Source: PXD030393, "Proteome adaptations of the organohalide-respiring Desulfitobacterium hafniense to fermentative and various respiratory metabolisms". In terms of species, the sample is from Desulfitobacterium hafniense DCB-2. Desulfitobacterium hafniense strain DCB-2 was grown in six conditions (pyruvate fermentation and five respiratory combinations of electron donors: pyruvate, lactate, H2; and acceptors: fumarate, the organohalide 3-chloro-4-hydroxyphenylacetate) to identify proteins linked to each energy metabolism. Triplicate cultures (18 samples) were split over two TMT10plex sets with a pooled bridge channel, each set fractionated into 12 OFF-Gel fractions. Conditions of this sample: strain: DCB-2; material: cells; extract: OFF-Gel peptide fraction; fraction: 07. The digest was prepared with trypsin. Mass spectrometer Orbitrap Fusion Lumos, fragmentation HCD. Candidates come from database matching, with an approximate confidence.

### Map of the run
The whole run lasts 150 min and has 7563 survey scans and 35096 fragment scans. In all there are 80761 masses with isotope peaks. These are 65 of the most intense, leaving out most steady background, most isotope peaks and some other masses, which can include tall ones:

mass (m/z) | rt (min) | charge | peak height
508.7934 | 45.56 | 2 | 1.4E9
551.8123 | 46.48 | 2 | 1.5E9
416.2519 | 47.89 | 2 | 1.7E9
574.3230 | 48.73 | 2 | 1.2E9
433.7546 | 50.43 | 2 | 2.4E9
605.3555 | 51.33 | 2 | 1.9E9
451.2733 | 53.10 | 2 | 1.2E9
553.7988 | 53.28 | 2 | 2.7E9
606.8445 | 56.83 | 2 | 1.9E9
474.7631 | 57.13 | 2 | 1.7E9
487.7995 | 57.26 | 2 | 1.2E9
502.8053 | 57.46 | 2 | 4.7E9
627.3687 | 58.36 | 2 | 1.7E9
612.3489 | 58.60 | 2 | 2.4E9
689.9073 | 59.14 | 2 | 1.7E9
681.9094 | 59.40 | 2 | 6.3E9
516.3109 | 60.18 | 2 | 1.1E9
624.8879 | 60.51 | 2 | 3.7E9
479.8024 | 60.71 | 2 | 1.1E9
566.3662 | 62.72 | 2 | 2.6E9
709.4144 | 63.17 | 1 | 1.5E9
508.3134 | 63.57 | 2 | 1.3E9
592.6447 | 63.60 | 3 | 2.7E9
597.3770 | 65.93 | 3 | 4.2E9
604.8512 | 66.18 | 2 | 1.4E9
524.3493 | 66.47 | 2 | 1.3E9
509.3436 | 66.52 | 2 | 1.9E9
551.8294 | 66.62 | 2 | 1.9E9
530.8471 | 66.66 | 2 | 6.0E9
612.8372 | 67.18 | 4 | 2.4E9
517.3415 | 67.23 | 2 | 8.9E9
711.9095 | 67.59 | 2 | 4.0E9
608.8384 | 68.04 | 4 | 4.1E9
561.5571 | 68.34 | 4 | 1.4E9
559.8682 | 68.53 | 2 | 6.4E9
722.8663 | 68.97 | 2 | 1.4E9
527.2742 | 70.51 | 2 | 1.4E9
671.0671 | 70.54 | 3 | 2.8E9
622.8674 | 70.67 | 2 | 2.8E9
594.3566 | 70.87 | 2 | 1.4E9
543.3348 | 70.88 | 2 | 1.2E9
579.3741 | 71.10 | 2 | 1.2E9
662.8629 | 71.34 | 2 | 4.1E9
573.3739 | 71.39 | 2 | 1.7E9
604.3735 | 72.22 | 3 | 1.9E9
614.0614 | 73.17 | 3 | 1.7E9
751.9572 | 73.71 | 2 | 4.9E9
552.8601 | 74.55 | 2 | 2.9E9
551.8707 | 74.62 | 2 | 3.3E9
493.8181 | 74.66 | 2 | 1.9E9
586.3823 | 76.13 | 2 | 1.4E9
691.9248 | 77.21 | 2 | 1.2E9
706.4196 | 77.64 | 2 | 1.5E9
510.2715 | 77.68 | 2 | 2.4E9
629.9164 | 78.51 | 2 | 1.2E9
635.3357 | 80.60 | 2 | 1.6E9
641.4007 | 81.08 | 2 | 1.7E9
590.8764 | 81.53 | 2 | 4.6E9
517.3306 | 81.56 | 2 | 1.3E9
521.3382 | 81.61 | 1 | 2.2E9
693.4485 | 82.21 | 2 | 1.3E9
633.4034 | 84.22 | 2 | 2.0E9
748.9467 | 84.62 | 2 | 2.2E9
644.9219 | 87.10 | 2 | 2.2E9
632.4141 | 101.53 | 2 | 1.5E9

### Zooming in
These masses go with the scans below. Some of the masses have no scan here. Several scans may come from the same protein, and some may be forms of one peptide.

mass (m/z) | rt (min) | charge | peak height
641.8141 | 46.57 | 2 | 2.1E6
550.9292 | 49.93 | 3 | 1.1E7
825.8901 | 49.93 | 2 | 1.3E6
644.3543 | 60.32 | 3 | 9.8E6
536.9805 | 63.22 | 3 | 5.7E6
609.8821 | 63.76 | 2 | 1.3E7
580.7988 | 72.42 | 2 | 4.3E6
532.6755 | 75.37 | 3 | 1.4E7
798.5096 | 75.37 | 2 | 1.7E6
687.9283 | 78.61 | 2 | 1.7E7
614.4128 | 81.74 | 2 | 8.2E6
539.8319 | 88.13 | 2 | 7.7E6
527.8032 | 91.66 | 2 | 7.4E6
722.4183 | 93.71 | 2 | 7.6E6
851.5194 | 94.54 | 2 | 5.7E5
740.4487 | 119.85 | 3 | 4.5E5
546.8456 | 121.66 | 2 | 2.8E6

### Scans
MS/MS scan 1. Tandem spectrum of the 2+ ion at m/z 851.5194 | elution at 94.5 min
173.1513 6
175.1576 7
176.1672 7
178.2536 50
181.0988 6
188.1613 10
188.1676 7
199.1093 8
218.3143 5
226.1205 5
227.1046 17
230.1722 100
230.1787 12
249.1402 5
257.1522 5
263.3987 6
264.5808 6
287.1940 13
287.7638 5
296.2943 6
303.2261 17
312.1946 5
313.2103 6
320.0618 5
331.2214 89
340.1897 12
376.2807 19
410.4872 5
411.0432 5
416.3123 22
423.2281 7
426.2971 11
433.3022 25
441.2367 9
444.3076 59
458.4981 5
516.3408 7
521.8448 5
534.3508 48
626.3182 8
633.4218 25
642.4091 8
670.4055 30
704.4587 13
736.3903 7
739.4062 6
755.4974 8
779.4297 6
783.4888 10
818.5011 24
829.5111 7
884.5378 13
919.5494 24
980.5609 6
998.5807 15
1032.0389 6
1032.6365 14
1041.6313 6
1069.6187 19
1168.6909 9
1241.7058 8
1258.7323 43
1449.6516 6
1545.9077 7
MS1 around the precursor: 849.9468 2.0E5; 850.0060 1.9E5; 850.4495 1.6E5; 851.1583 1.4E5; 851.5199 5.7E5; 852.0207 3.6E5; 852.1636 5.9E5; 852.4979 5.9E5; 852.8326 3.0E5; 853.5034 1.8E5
Assignments: 376.2807 is y1, 433.3022 is y2, 534.3508 is y3, 633.4218 is y4, 704.4587 is y5, 818.5011 is y6, 919.5494 is y7, 1032.6365 is y8, 1258.7323 is y10, 331.2214 is b1, 444.3076 is b2, 670.4055 is b4, 783.4888 is b5, 884.5378 is b6, 998.5807 is b7, 1069.6187 is b8, 1168.6909 is b9, 516.3408 is y3-18, 1241.7058 is y10-17, 426.2971 is b2-18, 303.2261 is a1, 416.3123 is a2, 642.4091 is a4, 755.4974 is a5, 1041.6313 is a8, 199.1093 is int. PE-28, 227.1046 is int. PE, 340.1897 is int. LPE, 441.2367 is int. PELT, 626.3182 is int. PELTNA, 230.1722 is intact tag
Assignment: [+229.1629]-TLPELTNAVTGK[+229.1629]
Confidence: 99%
Protein: Carbamoyl phosphate synthase large chain (carB, B8FT10)

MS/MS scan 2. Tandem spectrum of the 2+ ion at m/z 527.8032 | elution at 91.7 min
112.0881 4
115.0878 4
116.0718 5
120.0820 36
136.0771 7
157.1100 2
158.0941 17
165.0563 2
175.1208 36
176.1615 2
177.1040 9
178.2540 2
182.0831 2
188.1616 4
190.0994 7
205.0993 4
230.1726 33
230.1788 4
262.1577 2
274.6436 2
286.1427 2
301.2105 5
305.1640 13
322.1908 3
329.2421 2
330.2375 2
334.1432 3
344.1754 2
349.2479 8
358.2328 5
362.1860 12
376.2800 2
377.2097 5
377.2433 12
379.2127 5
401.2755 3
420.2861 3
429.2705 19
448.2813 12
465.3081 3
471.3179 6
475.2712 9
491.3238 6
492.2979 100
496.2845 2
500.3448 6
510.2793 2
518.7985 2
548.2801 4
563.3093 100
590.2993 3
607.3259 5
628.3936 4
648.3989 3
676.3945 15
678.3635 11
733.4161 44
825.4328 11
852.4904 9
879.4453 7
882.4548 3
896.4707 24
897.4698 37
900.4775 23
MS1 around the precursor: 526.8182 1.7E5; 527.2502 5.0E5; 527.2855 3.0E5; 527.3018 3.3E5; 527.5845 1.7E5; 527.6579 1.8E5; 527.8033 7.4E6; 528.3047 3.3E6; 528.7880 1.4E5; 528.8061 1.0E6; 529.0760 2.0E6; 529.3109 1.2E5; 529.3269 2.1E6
Assignments: 175.1208 is y1, 322.1908 is y2, 379.2127 is y3, 492.2979 is y4, 607.3259 is y5, 678.3635 is y6, 377.2433 is b1, 448.2813 is b2, 563.3093 is b3, 676.3945 is b4, 733.4161 is b5, 157.1100 is y1-18, 158.0941 is y1-17, 305.1640 is y2-17, 362.1860 is y3-17, 475.2712 is y4-17, 590.2993 is y5-17, 349.2479 is a1, 420.2861 is a2, 648.3989 is a4, 518.7985 is precursor-18^2, 177.1040 is int. GF-28, 205.0993 is int. GF, 286.1427 is int. DLG, 112.0881 is Imm-R-17, 120.0820 is Imm-F, 230.1726 is intact tag
Assignment: [+229.1629]-FADLGFR
Confidence: 99%
Protein: Carbamoyl phosphate synthase large chain (carB, B8FT10)

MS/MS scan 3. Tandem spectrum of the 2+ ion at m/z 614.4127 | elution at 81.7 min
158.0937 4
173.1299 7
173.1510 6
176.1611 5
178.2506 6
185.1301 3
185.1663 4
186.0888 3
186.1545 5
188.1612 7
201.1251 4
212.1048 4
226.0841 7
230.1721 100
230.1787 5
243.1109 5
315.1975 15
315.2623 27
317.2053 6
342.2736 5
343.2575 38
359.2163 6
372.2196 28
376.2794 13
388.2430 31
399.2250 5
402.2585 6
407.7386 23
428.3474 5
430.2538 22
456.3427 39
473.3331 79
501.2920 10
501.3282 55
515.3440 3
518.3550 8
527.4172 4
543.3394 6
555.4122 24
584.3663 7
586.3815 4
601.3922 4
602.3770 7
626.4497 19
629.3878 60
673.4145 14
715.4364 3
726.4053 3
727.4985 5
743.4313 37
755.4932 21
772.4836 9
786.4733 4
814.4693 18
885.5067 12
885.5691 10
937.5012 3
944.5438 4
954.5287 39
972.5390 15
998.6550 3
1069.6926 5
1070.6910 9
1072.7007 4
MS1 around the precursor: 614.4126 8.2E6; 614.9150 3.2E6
Assignments: 376.2794 is y1, 473.3331 is y2, 602.3770 is y3, 673.4145 is y4, 772.4836 is y5, 885.5691 is y6, 343.2575 is b1, 456.3427 is b2, 555.4122 is b3, 626.4497 is b4, 755.4932 is b5, 584.3663 is y3-18, 315.2623 is a1, 428.3474 is a2, 527.4172 is a3, 727.4985 is a5, 230.1721 is intact tag
Assignment: [+229.1629]-ILVAQ[+0.9840]PK[+229.1629]
Confidence: 99%
Protein: Glycolate oxidase iron-sulfur subunit (Dhaf_4384, B8FVI7)

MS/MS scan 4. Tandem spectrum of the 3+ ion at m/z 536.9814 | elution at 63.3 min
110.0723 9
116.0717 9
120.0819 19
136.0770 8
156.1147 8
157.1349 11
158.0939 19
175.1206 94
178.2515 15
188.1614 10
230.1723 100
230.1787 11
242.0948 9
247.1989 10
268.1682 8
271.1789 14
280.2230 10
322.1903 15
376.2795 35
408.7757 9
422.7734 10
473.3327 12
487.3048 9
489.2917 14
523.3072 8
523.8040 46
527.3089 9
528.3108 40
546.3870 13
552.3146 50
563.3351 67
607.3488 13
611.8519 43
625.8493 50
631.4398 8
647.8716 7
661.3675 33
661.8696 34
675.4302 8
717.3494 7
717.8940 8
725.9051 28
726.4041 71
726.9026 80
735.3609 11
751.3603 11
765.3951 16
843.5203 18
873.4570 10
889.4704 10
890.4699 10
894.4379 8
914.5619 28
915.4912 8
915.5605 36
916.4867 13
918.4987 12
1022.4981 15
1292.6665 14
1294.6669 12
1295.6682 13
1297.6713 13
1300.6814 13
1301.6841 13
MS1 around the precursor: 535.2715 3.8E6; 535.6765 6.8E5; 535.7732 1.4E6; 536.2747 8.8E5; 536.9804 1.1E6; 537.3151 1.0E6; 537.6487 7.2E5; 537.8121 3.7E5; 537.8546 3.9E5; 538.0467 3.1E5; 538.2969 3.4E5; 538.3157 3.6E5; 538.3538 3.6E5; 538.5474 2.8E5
Assignments: 175.1206 is y1, 563.3351 is y5, 765.3951 is y7, 894.4379 is y8, 1022.4981 is y9, 422.7734 is b3^2, 523.8040 is b5^2, 552.3146 is b6^2, 625.8493 is b7^2, 661.3675 is b8^2, 158.0939 is y1-17, 271.1789 is y2-17, 489.2917 is y4-17, 120.0819 is Imm-F, 230.1723 is intact tag, 661.8696 is b8^2 isotope
Assignment: [+229.1629]-K[+229.1629]QESDGFAIR
Confidence: 99%
Protein: Carbamoyl phosphate synthase large chain (carB, B8FT10)

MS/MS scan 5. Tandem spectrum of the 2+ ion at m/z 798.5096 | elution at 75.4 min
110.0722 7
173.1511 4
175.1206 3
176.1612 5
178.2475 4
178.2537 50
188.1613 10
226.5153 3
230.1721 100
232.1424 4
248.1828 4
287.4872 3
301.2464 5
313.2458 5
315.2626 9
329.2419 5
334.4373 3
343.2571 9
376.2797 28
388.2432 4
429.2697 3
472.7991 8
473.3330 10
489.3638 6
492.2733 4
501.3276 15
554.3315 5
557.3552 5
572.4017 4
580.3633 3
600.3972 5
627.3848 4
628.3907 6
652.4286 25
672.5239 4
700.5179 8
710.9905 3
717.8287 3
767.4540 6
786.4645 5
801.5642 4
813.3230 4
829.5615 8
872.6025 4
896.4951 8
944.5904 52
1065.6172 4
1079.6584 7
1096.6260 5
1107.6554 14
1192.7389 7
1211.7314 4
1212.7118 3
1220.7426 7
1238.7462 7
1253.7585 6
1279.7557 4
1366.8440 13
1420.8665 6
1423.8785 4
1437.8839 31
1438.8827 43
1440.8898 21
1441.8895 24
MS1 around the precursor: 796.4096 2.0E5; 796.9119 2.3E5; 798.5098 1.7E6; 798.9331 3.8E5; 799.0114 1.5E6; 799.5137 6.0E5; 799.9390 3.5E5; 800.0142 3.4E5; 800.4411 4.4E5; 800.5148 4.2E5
Assignments: 376.2797 is y1, 489.3638 is y2, 652.4286 is y3, 767.4540 is y4, 896.4951 is y5, 1253.7585 is y6, 627.3848 is y6^2, 343.2571 is b1, 700.5179 is b2, 829.5615 is b3, 944.5904 is b4, 472.7991 is b4^2, 1107.6554 is b5, 554.3315 is b5^2, 1220.7426 is b6, 315.2626 is a1, 672.5239 is a2, 801.5642 is a3, 1079.6584 is a5, 1192.7389 is a6, 230.1721 is intact tag
Assignment: [+229.1629]-LK[+229.1629]EDYLK[+229.1629]
Confidence: 99%
Protein: Glycolate oxidase iron-sulfur subunit (Dhaf_4384, B8FVI7)

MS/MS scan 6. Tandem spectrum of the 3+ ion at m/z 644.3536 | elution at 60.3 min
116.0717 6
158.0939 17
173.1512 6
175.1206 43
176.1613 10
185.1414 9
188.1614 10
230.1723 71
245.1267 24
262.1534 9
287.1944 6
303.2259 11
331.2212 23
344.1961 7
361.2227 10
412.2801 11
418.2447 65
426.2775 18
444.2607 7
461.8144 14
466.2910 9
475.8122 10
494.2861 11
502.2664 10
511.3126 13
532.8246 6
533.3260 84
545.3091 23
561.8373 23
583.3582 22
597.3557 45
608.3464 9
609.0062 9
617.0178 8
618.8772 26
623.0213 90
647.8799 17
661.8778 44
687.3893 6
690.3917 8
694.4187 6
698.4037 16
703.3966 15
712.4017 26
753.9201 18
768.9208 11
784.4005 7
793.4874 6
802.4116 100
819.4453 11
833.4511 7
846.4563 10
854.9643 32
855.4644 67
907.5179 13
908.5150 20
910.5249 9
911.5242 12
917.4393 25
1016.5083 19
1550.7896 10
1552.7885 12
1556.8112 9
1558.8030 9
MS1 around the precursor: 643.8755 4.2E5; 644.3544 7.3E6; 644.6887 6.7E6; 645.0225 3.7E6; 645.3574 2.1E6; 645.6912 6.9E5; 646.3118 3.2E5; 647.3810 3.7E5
Assignments: 175.1206 is y1, 262.1534 is y2, 361.2227 is y3, 331.2212 is b1, 494.2861 is b2, 426.2775 is b3^2, 475.8122 is b4^2, 533.3260 is b5^2, 561.8373 is b6^2, 597.3557 is b7^2, 661.8778 is b8^2, 712.4017 is b9^2, 158.0939 is y1-17, 245.1267 is y2-17, 344.1961 is y3-17, 444.2607 is y4-64, 545.3091 is y5-64, 802.4116 is y8-64, 917.4393 is y9-64, 1016.5083 is y10-64, 703.3966 is b9-18^2, 303.2259 is a1, 466.2910 is a2, 623.0213 is precursor-64^3, 230.1723 is intact tag
Assignment: [+229.1629]-TYK[+229.1629]VDGAETM[+15.9949]VSR
Confidence: 99%
Protein: Glycolate oxidase iron-sulfur subunit (Dhaf_4384, B8FVI7)

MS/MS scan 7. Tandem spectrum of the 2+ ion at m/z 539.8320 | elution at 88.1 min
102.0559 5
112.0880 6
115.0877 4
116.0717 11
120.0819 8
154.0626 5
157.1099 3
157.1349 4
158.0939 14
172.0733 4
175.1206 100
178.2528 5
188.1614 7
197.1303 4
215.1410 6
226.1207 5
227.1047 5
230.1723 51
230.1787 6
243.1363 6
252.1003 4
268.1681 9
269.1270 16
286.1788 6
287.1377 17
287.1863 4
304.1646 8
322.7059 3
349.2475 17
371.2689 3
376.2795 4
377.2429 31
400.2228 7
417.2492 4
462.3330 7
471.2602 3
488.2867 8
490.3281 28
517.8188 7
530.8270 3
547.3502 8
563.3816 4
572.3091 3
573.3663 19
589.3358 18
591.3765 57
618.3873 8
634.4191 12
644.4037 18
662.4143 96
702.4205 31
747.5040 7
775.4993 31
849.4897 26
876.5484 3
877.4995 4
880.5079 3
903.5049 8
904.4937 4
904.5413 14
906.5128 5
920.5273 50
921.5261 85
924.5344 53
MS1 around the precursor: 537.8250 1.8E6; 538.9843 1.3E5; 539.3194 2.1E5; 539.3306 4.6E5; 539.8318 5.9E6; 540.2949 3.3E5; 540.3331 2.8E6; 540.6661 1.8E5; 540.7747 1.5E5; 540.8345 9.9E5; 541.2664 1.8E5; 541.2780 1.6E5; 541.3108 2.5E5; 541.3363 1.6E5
Assignments: 175.1206 is y1, 304.1646 is y2, 417.2492 is y3, 488.2867 is y4, 589.3358 is y5, 702.4205 is y6, 377.2429 is b1, 490.3281 is b2, 591.3765 is b3, 662.4143 is b4, 775.4993 is b5, 904.5413 is b6, 157.1099 is y1-18, 158.0939 is y1-17, 287.1377 is y2-17, 400.2228 is y3-17, 471.2602 is y4-17, 572.3091 is y5-17, 573.3663 is b3-18, 644.4037 is b4-18, 349.2475 is a1, 462.3330 is a2, 563.3816 is a3, 634.4191 is a4, 747.5040 is a5, 876.5484 is a6, 530.8270 is precursor-18^2, 197.1303 is int. LT-18, 215.1410 is int. LT, 243.1363 is int. IE, 268.1681 is int. LTA-18, 286.1788 is int. LTA, 102.0559 is Imm-E, 112.0880 is Imm-R-17, 120.0819 is Imm-F, 230.1723 is intact tag
Assignment: [+229.1629]-FLTAIER
Confidence: 99%
Protein: Carbamoyl phosphate synthase large chain (carB, B8FT10)

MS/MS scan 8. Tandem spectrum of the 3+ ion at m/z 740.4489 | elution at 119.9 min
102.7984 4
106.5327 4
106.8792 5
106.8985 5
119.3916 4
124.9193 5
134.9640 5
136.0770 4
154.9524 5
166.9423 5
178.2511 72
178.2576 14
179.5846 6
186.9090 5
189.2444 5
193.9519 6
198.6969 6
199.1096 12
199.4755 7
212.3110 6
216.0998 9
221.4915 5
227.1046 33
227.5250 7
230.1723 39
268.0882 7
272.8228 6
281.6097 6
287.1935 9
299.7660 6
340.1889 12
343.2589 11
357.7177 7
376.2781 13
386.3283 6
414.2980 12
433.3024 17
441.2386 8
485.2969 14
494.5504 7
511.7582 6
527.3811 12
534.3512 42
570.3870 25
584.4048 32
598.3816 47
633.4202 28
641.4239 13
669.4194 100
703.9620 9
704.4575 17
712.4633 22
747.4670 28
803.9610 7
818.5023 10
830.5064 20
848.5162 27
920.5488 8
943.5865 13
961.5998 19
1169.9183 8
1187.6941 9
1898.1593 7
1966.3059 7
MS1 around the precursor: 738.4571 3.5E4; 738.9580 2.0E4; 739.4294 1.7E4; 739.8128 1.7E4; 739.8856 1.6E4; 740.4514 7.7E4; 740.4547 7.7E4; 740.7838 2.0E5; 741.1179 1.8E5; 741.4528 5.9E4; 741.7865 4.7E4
Relative to scan 1, the neutral mass is about 517.30 Da heavier. Shared peaks include that scan's y1, y2, y3, y4, y5 and y6. Shifted by that mass: that scan's b1 to 848.5162 (b6 here), b2 to 961.5998 (b7 here), b4 to 1187.6941 (b9 here).
Assignments: 376.2781 is y1, 433.3024 is y2, 534.3512 is y3, 633.4202 is y4, 704.4575 is y5, 818.5023 is y6, 343.2589 is b1, 414.2980 is b2, 527.3811 is b3, 584.4048 is b4, 747.4670 is b5, 848.5162 is b6, 961.5998 is b7, 1187.6941 is b9, 830.5064 is b6-18, 943.5865 is b7-18, 340.1889 is int. LPE, 441.2386 is int. TLPE, 136.0770 is Imm-Y, 230.1723 is intact tag
Assignment: [+229.1629]-IALGYTLPELTNAVTGK[+229.1629]
Confidence: 99%
Protein: Carbamoyl phosphate synthase large chain (carB, B8FT10)

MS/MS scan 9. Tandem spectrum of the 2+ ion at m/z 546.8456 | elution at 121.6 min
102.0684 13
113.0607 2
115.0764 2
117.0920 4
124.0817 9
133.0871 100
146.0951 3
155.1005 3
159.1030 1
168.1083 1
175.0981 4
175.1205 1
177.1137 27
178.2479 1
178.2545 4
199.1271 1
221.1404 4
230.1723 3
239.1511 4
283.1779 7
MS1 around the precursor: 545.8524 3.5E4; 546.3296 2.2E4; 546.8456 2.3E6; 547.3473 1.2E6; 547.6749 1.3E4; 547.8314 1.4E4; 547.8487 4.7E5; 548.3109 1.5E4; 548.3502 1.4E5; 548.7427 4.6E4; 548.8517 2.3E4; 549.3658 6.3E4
Assignments: none
Assignment: unassigned

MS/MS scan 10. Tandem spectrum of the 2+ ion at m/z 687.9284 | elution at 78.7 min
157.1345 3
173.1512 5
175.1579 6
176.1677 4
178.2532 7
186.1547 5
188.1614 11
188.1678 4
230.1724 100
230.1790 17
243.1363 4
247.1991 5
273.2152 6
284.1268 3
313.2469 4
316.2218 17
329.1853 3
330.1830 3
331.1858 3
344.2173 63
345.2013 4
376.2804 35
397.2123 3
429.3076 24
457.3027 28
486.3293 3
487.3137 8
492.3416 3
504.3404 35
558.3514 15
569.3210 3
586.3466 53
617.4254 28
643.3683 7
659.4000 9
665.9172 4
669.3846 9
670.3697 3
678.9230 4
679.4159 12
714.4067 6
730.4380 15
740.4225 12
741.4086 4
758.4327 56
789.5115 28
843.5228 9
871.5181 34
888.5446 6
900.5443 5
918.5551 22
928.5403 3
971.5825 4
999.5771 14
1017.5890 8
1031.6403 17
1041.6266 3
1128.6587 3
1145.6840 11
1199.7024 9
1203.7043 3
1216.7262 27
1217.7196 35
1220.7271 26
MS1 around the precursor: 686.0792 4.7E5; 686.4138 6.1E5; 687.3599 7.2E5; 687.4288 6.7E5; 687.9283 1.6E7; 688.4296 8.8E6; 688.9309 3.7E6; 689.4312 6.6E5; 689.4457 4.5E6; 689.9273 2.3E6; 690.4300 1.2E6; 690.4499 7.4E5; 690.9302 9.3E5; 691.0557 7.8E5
Assignments: 376.2804 is y1, 504.3404 is y2, 617.4254 is y3, 789.5115 is y5, 918.5551 is y6, 1031.6403 is y7, 344.2173 is b1, 457.3027 is b2, 586.3466 is b3, 758.4327 is b5, 871.5181 is b6, 999.5771 is b7, 486.3293 is y2-18, 487.3137 is y2-17, 900.5443 is y6-18, 569.3210 is b3-17, 669.3846 is b4-18, 670.3697 is b4-17, 740.4225 is b5-18, 741.4086 is b5-17, 316.2218 is a1, 429.3076 is a2, 558.3514 is a3, 730.4380 is a5, 843.5228 is a6, 971.5825 is a7, 678.9230 is precursor-18^2, 679.4159 is precursor-17^2, 243.1363 is int. LE, 230.1724 is intact tag
Assignment: [+229.1629]-NLETALQK[+229.1629]
Confidence: 99%
Protein: Carbamoyl phosphate synthase large chain (carB, B8FT10)

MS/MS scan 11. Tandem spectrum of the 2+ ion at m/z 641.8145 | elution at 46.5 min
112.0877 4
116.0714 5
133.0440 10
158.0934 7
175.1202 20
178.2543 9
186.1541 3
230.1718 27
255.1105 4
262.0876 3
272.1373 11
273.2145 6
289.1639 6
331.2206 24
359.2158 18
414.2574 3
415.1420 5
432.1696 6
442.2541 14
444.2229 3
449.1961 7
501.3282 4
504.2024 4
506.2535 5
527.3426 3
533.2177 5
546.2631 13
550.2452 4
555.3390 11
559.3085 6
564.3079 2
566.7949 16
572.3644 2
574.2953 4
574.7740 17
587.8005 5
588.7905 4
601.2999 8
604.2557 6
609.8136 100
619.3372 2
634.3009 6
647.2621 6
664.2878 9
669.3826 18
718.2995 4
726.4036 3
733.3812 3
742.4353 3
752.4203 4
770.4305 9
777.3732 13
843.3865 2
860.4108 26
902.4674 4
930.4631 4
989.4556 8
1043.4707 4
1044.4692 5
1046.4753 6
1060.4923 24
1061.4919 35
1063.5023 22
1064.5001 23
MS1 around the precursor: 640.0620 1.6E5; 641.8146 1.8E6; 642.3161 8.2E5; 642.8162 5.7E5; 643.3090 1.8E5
Assignments: 175.1202 is y1, 289.1639 is y2, 449.1961 is y3, 550.2452 is y4, 664.2878 is y5, 777.3732 is y6, 359.2158 is b1, 506.2535 is b2, 619.3372 is b3, 733.3812 is b4, 158.0934 is y1-17, 272.1373 is y2-17, 432.1696 is y3-17, 533.2177 is y4-17, 647.2621 is y5-17, 860.4108 is y7-64, 442.2541 is b2-64, 555.3390 is b3-64, 669.3826 is b4-64, 770.4305 is b5-64, 930.4631 is b6-64, 331.2206 is a1, 609.8136 is precursor-64^2, 112.0877 is Imm-R-17, 133.0440 is Imm-C(cam), 230.1718 is intact tag
Assignment: [+229.1629]-EM[+15.9949]LNTC[+57.0215]NR
Confidence: 99%
Protein: Glycolate oxidase iron-sulfur subunit (Dhaf_4384, B8FVI7)

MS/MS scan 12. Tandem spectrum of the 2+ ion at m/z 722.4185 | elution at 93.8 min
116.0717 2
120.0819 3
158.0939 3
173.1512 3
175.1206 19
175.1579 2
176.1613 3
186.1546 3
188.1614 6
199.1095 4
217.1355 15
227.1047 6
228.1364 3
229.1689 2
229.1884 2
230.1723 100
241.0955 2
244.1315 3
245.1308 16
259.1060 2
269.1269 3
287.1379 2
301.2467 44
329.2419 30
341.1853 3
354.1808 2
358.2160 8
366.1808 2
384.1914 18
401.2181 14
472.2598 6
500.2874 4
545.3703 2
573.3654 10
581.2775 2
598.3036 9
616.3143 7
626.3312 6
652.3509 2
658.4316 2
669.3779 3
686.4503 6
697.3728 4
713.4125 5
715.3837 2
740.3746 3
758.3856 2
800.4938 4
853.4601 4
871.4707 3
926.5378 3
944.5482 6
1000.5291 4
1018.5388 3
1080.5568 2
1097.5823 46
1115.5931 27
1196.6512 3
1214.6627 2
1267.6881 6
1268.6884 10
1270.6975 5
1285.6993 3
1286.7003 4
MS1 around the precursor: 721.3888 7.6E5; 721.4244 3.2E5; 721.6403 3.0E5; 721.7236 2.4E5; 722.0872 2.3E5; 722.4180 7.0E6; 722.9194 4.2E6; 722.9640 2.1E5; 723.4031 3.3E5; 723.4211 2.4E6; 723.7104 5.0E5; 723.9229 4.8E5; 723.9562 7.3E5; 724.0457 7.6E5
Assignments: none
Assignment: unknown

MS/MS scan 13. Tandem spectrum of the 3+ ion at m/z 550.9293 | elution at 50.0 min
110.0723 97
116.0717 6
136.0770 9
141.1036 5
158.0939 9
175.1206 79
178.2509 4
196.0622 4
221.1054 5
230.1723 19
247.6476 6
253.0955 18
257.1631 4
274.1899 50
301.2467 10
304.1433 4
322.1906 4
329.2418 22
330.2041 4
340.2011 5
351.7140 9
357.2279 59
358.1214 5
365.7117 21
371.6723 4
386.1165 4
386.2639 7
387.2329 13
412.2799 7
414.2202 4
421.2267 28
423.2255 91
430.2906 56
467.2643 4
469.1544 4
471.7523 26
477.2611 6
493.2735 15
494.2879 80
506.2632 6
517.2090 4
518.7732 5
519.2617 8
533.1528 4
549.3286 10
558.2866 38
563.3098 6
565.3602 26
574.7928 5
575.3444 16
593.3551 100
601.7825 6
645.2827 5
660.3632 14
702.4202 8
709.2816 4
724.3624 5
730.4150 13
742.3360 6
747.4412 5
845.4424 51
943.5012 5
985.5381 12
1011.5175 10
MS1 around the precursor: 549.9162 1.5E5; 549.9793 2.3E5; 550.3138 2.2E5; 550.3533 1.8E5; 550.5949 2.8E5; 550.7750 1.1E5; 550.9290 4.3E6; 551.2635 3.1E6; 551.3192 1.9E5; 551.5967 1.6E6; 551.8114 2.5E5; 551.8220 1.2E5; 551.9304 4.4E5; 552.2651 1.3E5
Assignments: 175.1206 is y1, 274.1899 is y2, 421.2267 is y3, 558.2866 is y4, 709.2816 is y5, 329.2418 is b1, 430.2906 is b2, 593.3551 is b3, 730.4150 is b4, 365.7117 is b4^2, 845.4424 is b5, 423.2255 is b5^2, 471.7523 is b6^2, 158.0939 is y1-17, 257.1631 is y2-17, 357.2279 is y3-64, 494.2879 is y4-64, 645.2827 is y5-64, 742.3360 is y6-64, 412.2799 is b2-18, 575.3444 is b3-18, 414.2202 is b5-18^2, 301.2467 is a1, 565.3602 is a3, 702.4202 is a4, 253.0955 is int. HD, 386.1165 is int. PC[+47.9847]H, 517.2090 is int. TYHD, 533.1528 is int. PC[+47.9847]HM[+15.9949], 110.0723 is Imm-H, 136.0770 is Imm-Y, 230.1723 is intact tag
Assignment: [+229.1629]-VTYHDPC[+47.9847]HM[+15.9949]VR
Confidence: 90%
Protein: Glycolate oxidase iron-sulfur subunit (Dhaf_4384, B8FVI7)

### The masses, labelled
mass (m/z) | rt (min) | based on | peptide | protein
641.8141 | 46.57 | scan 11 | [+229.1629]-EM[+15.9949]LNTC[+57.0215]NR | Glycolate oxidase iron-sulfur subunit (B8FVI7)
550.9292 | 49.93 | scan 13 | [+229.1629]-VTYHDPC[+47.9847]HM[+15.9949]VR | Glycolate oxidase iron-sulfur subunit (B8FVI7)
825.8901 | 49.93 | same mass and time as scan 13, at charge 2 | [+229.1629]-VTYHDPC[+47.9847]HM[+15.9949]VR | Glycolate oxidase iron-sulfur subunit (B8FVI7)
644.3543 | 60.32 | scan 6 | [+229.1629]-TYK[+229.1629]VDGAETM[+15.9949]VSR | Glycolate oxidase iron-sulfur subunit (B8FVI7)
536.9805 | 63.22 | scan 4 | [+229.1629]-K[+229.1629]QESDGFAIR | carB
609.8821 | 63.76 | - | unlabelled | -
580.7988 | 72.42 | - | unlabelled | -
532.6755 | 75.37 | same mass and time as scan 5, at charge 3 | [+229.1629]-LK[+229.1629]EDYLK[+229.1629] | Glycolate oxidase iron-sulfur subunit (B8FVI7)
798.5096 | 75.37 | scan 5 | [+229.1629]-LK[+229.1629]EDYLK[+229.1629] | Glycolate oxidase iron-sulfur subunit (B8FVI7)
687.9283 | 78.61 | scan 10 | [+229.1629]-NLETALQK[+229.1629] | carB
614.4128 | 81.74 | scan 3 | [+229.1629]-ILVAQ[+0.9840]PK[+229.1629] | Glycolate oxidase iron-sulfur subunit (B8FVI7)
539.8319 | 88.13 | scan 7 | [+229.1629]-FLTAIER | carB
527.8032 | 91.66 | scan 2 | [+229.1629]-FADLGFR | carB
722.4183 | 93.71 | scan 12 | unlabelled | -
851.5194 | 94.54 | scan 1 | [+229.1629]-TLPELTNAVTGK[+229.1629] | carB
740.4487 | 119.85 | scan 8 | [+229.1629]-IALGYTLPELTNAVTGK[+229.1629] | carB
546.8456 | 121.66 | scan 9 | unlabelled | -

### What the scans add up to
- Scans 1, 2, 4, 7, 8 and 10: 6 peptides of Carbamoyl phosphate synthase large chain (carB, B8FT10). These scans cover residues 331-347, 394-401, 464-470, 963-969 and 1021-1030 of its 1065 residues.
- Scans 3, 5, 6, 11 and 13: 5 peptides of Glycolate oxidase iron-sulfur subunit (Dhaf_4384, B8FVI7). These scans cover residues 9-16, 26-38, 163-169, 254-260 and 304-314 of its 414 residues.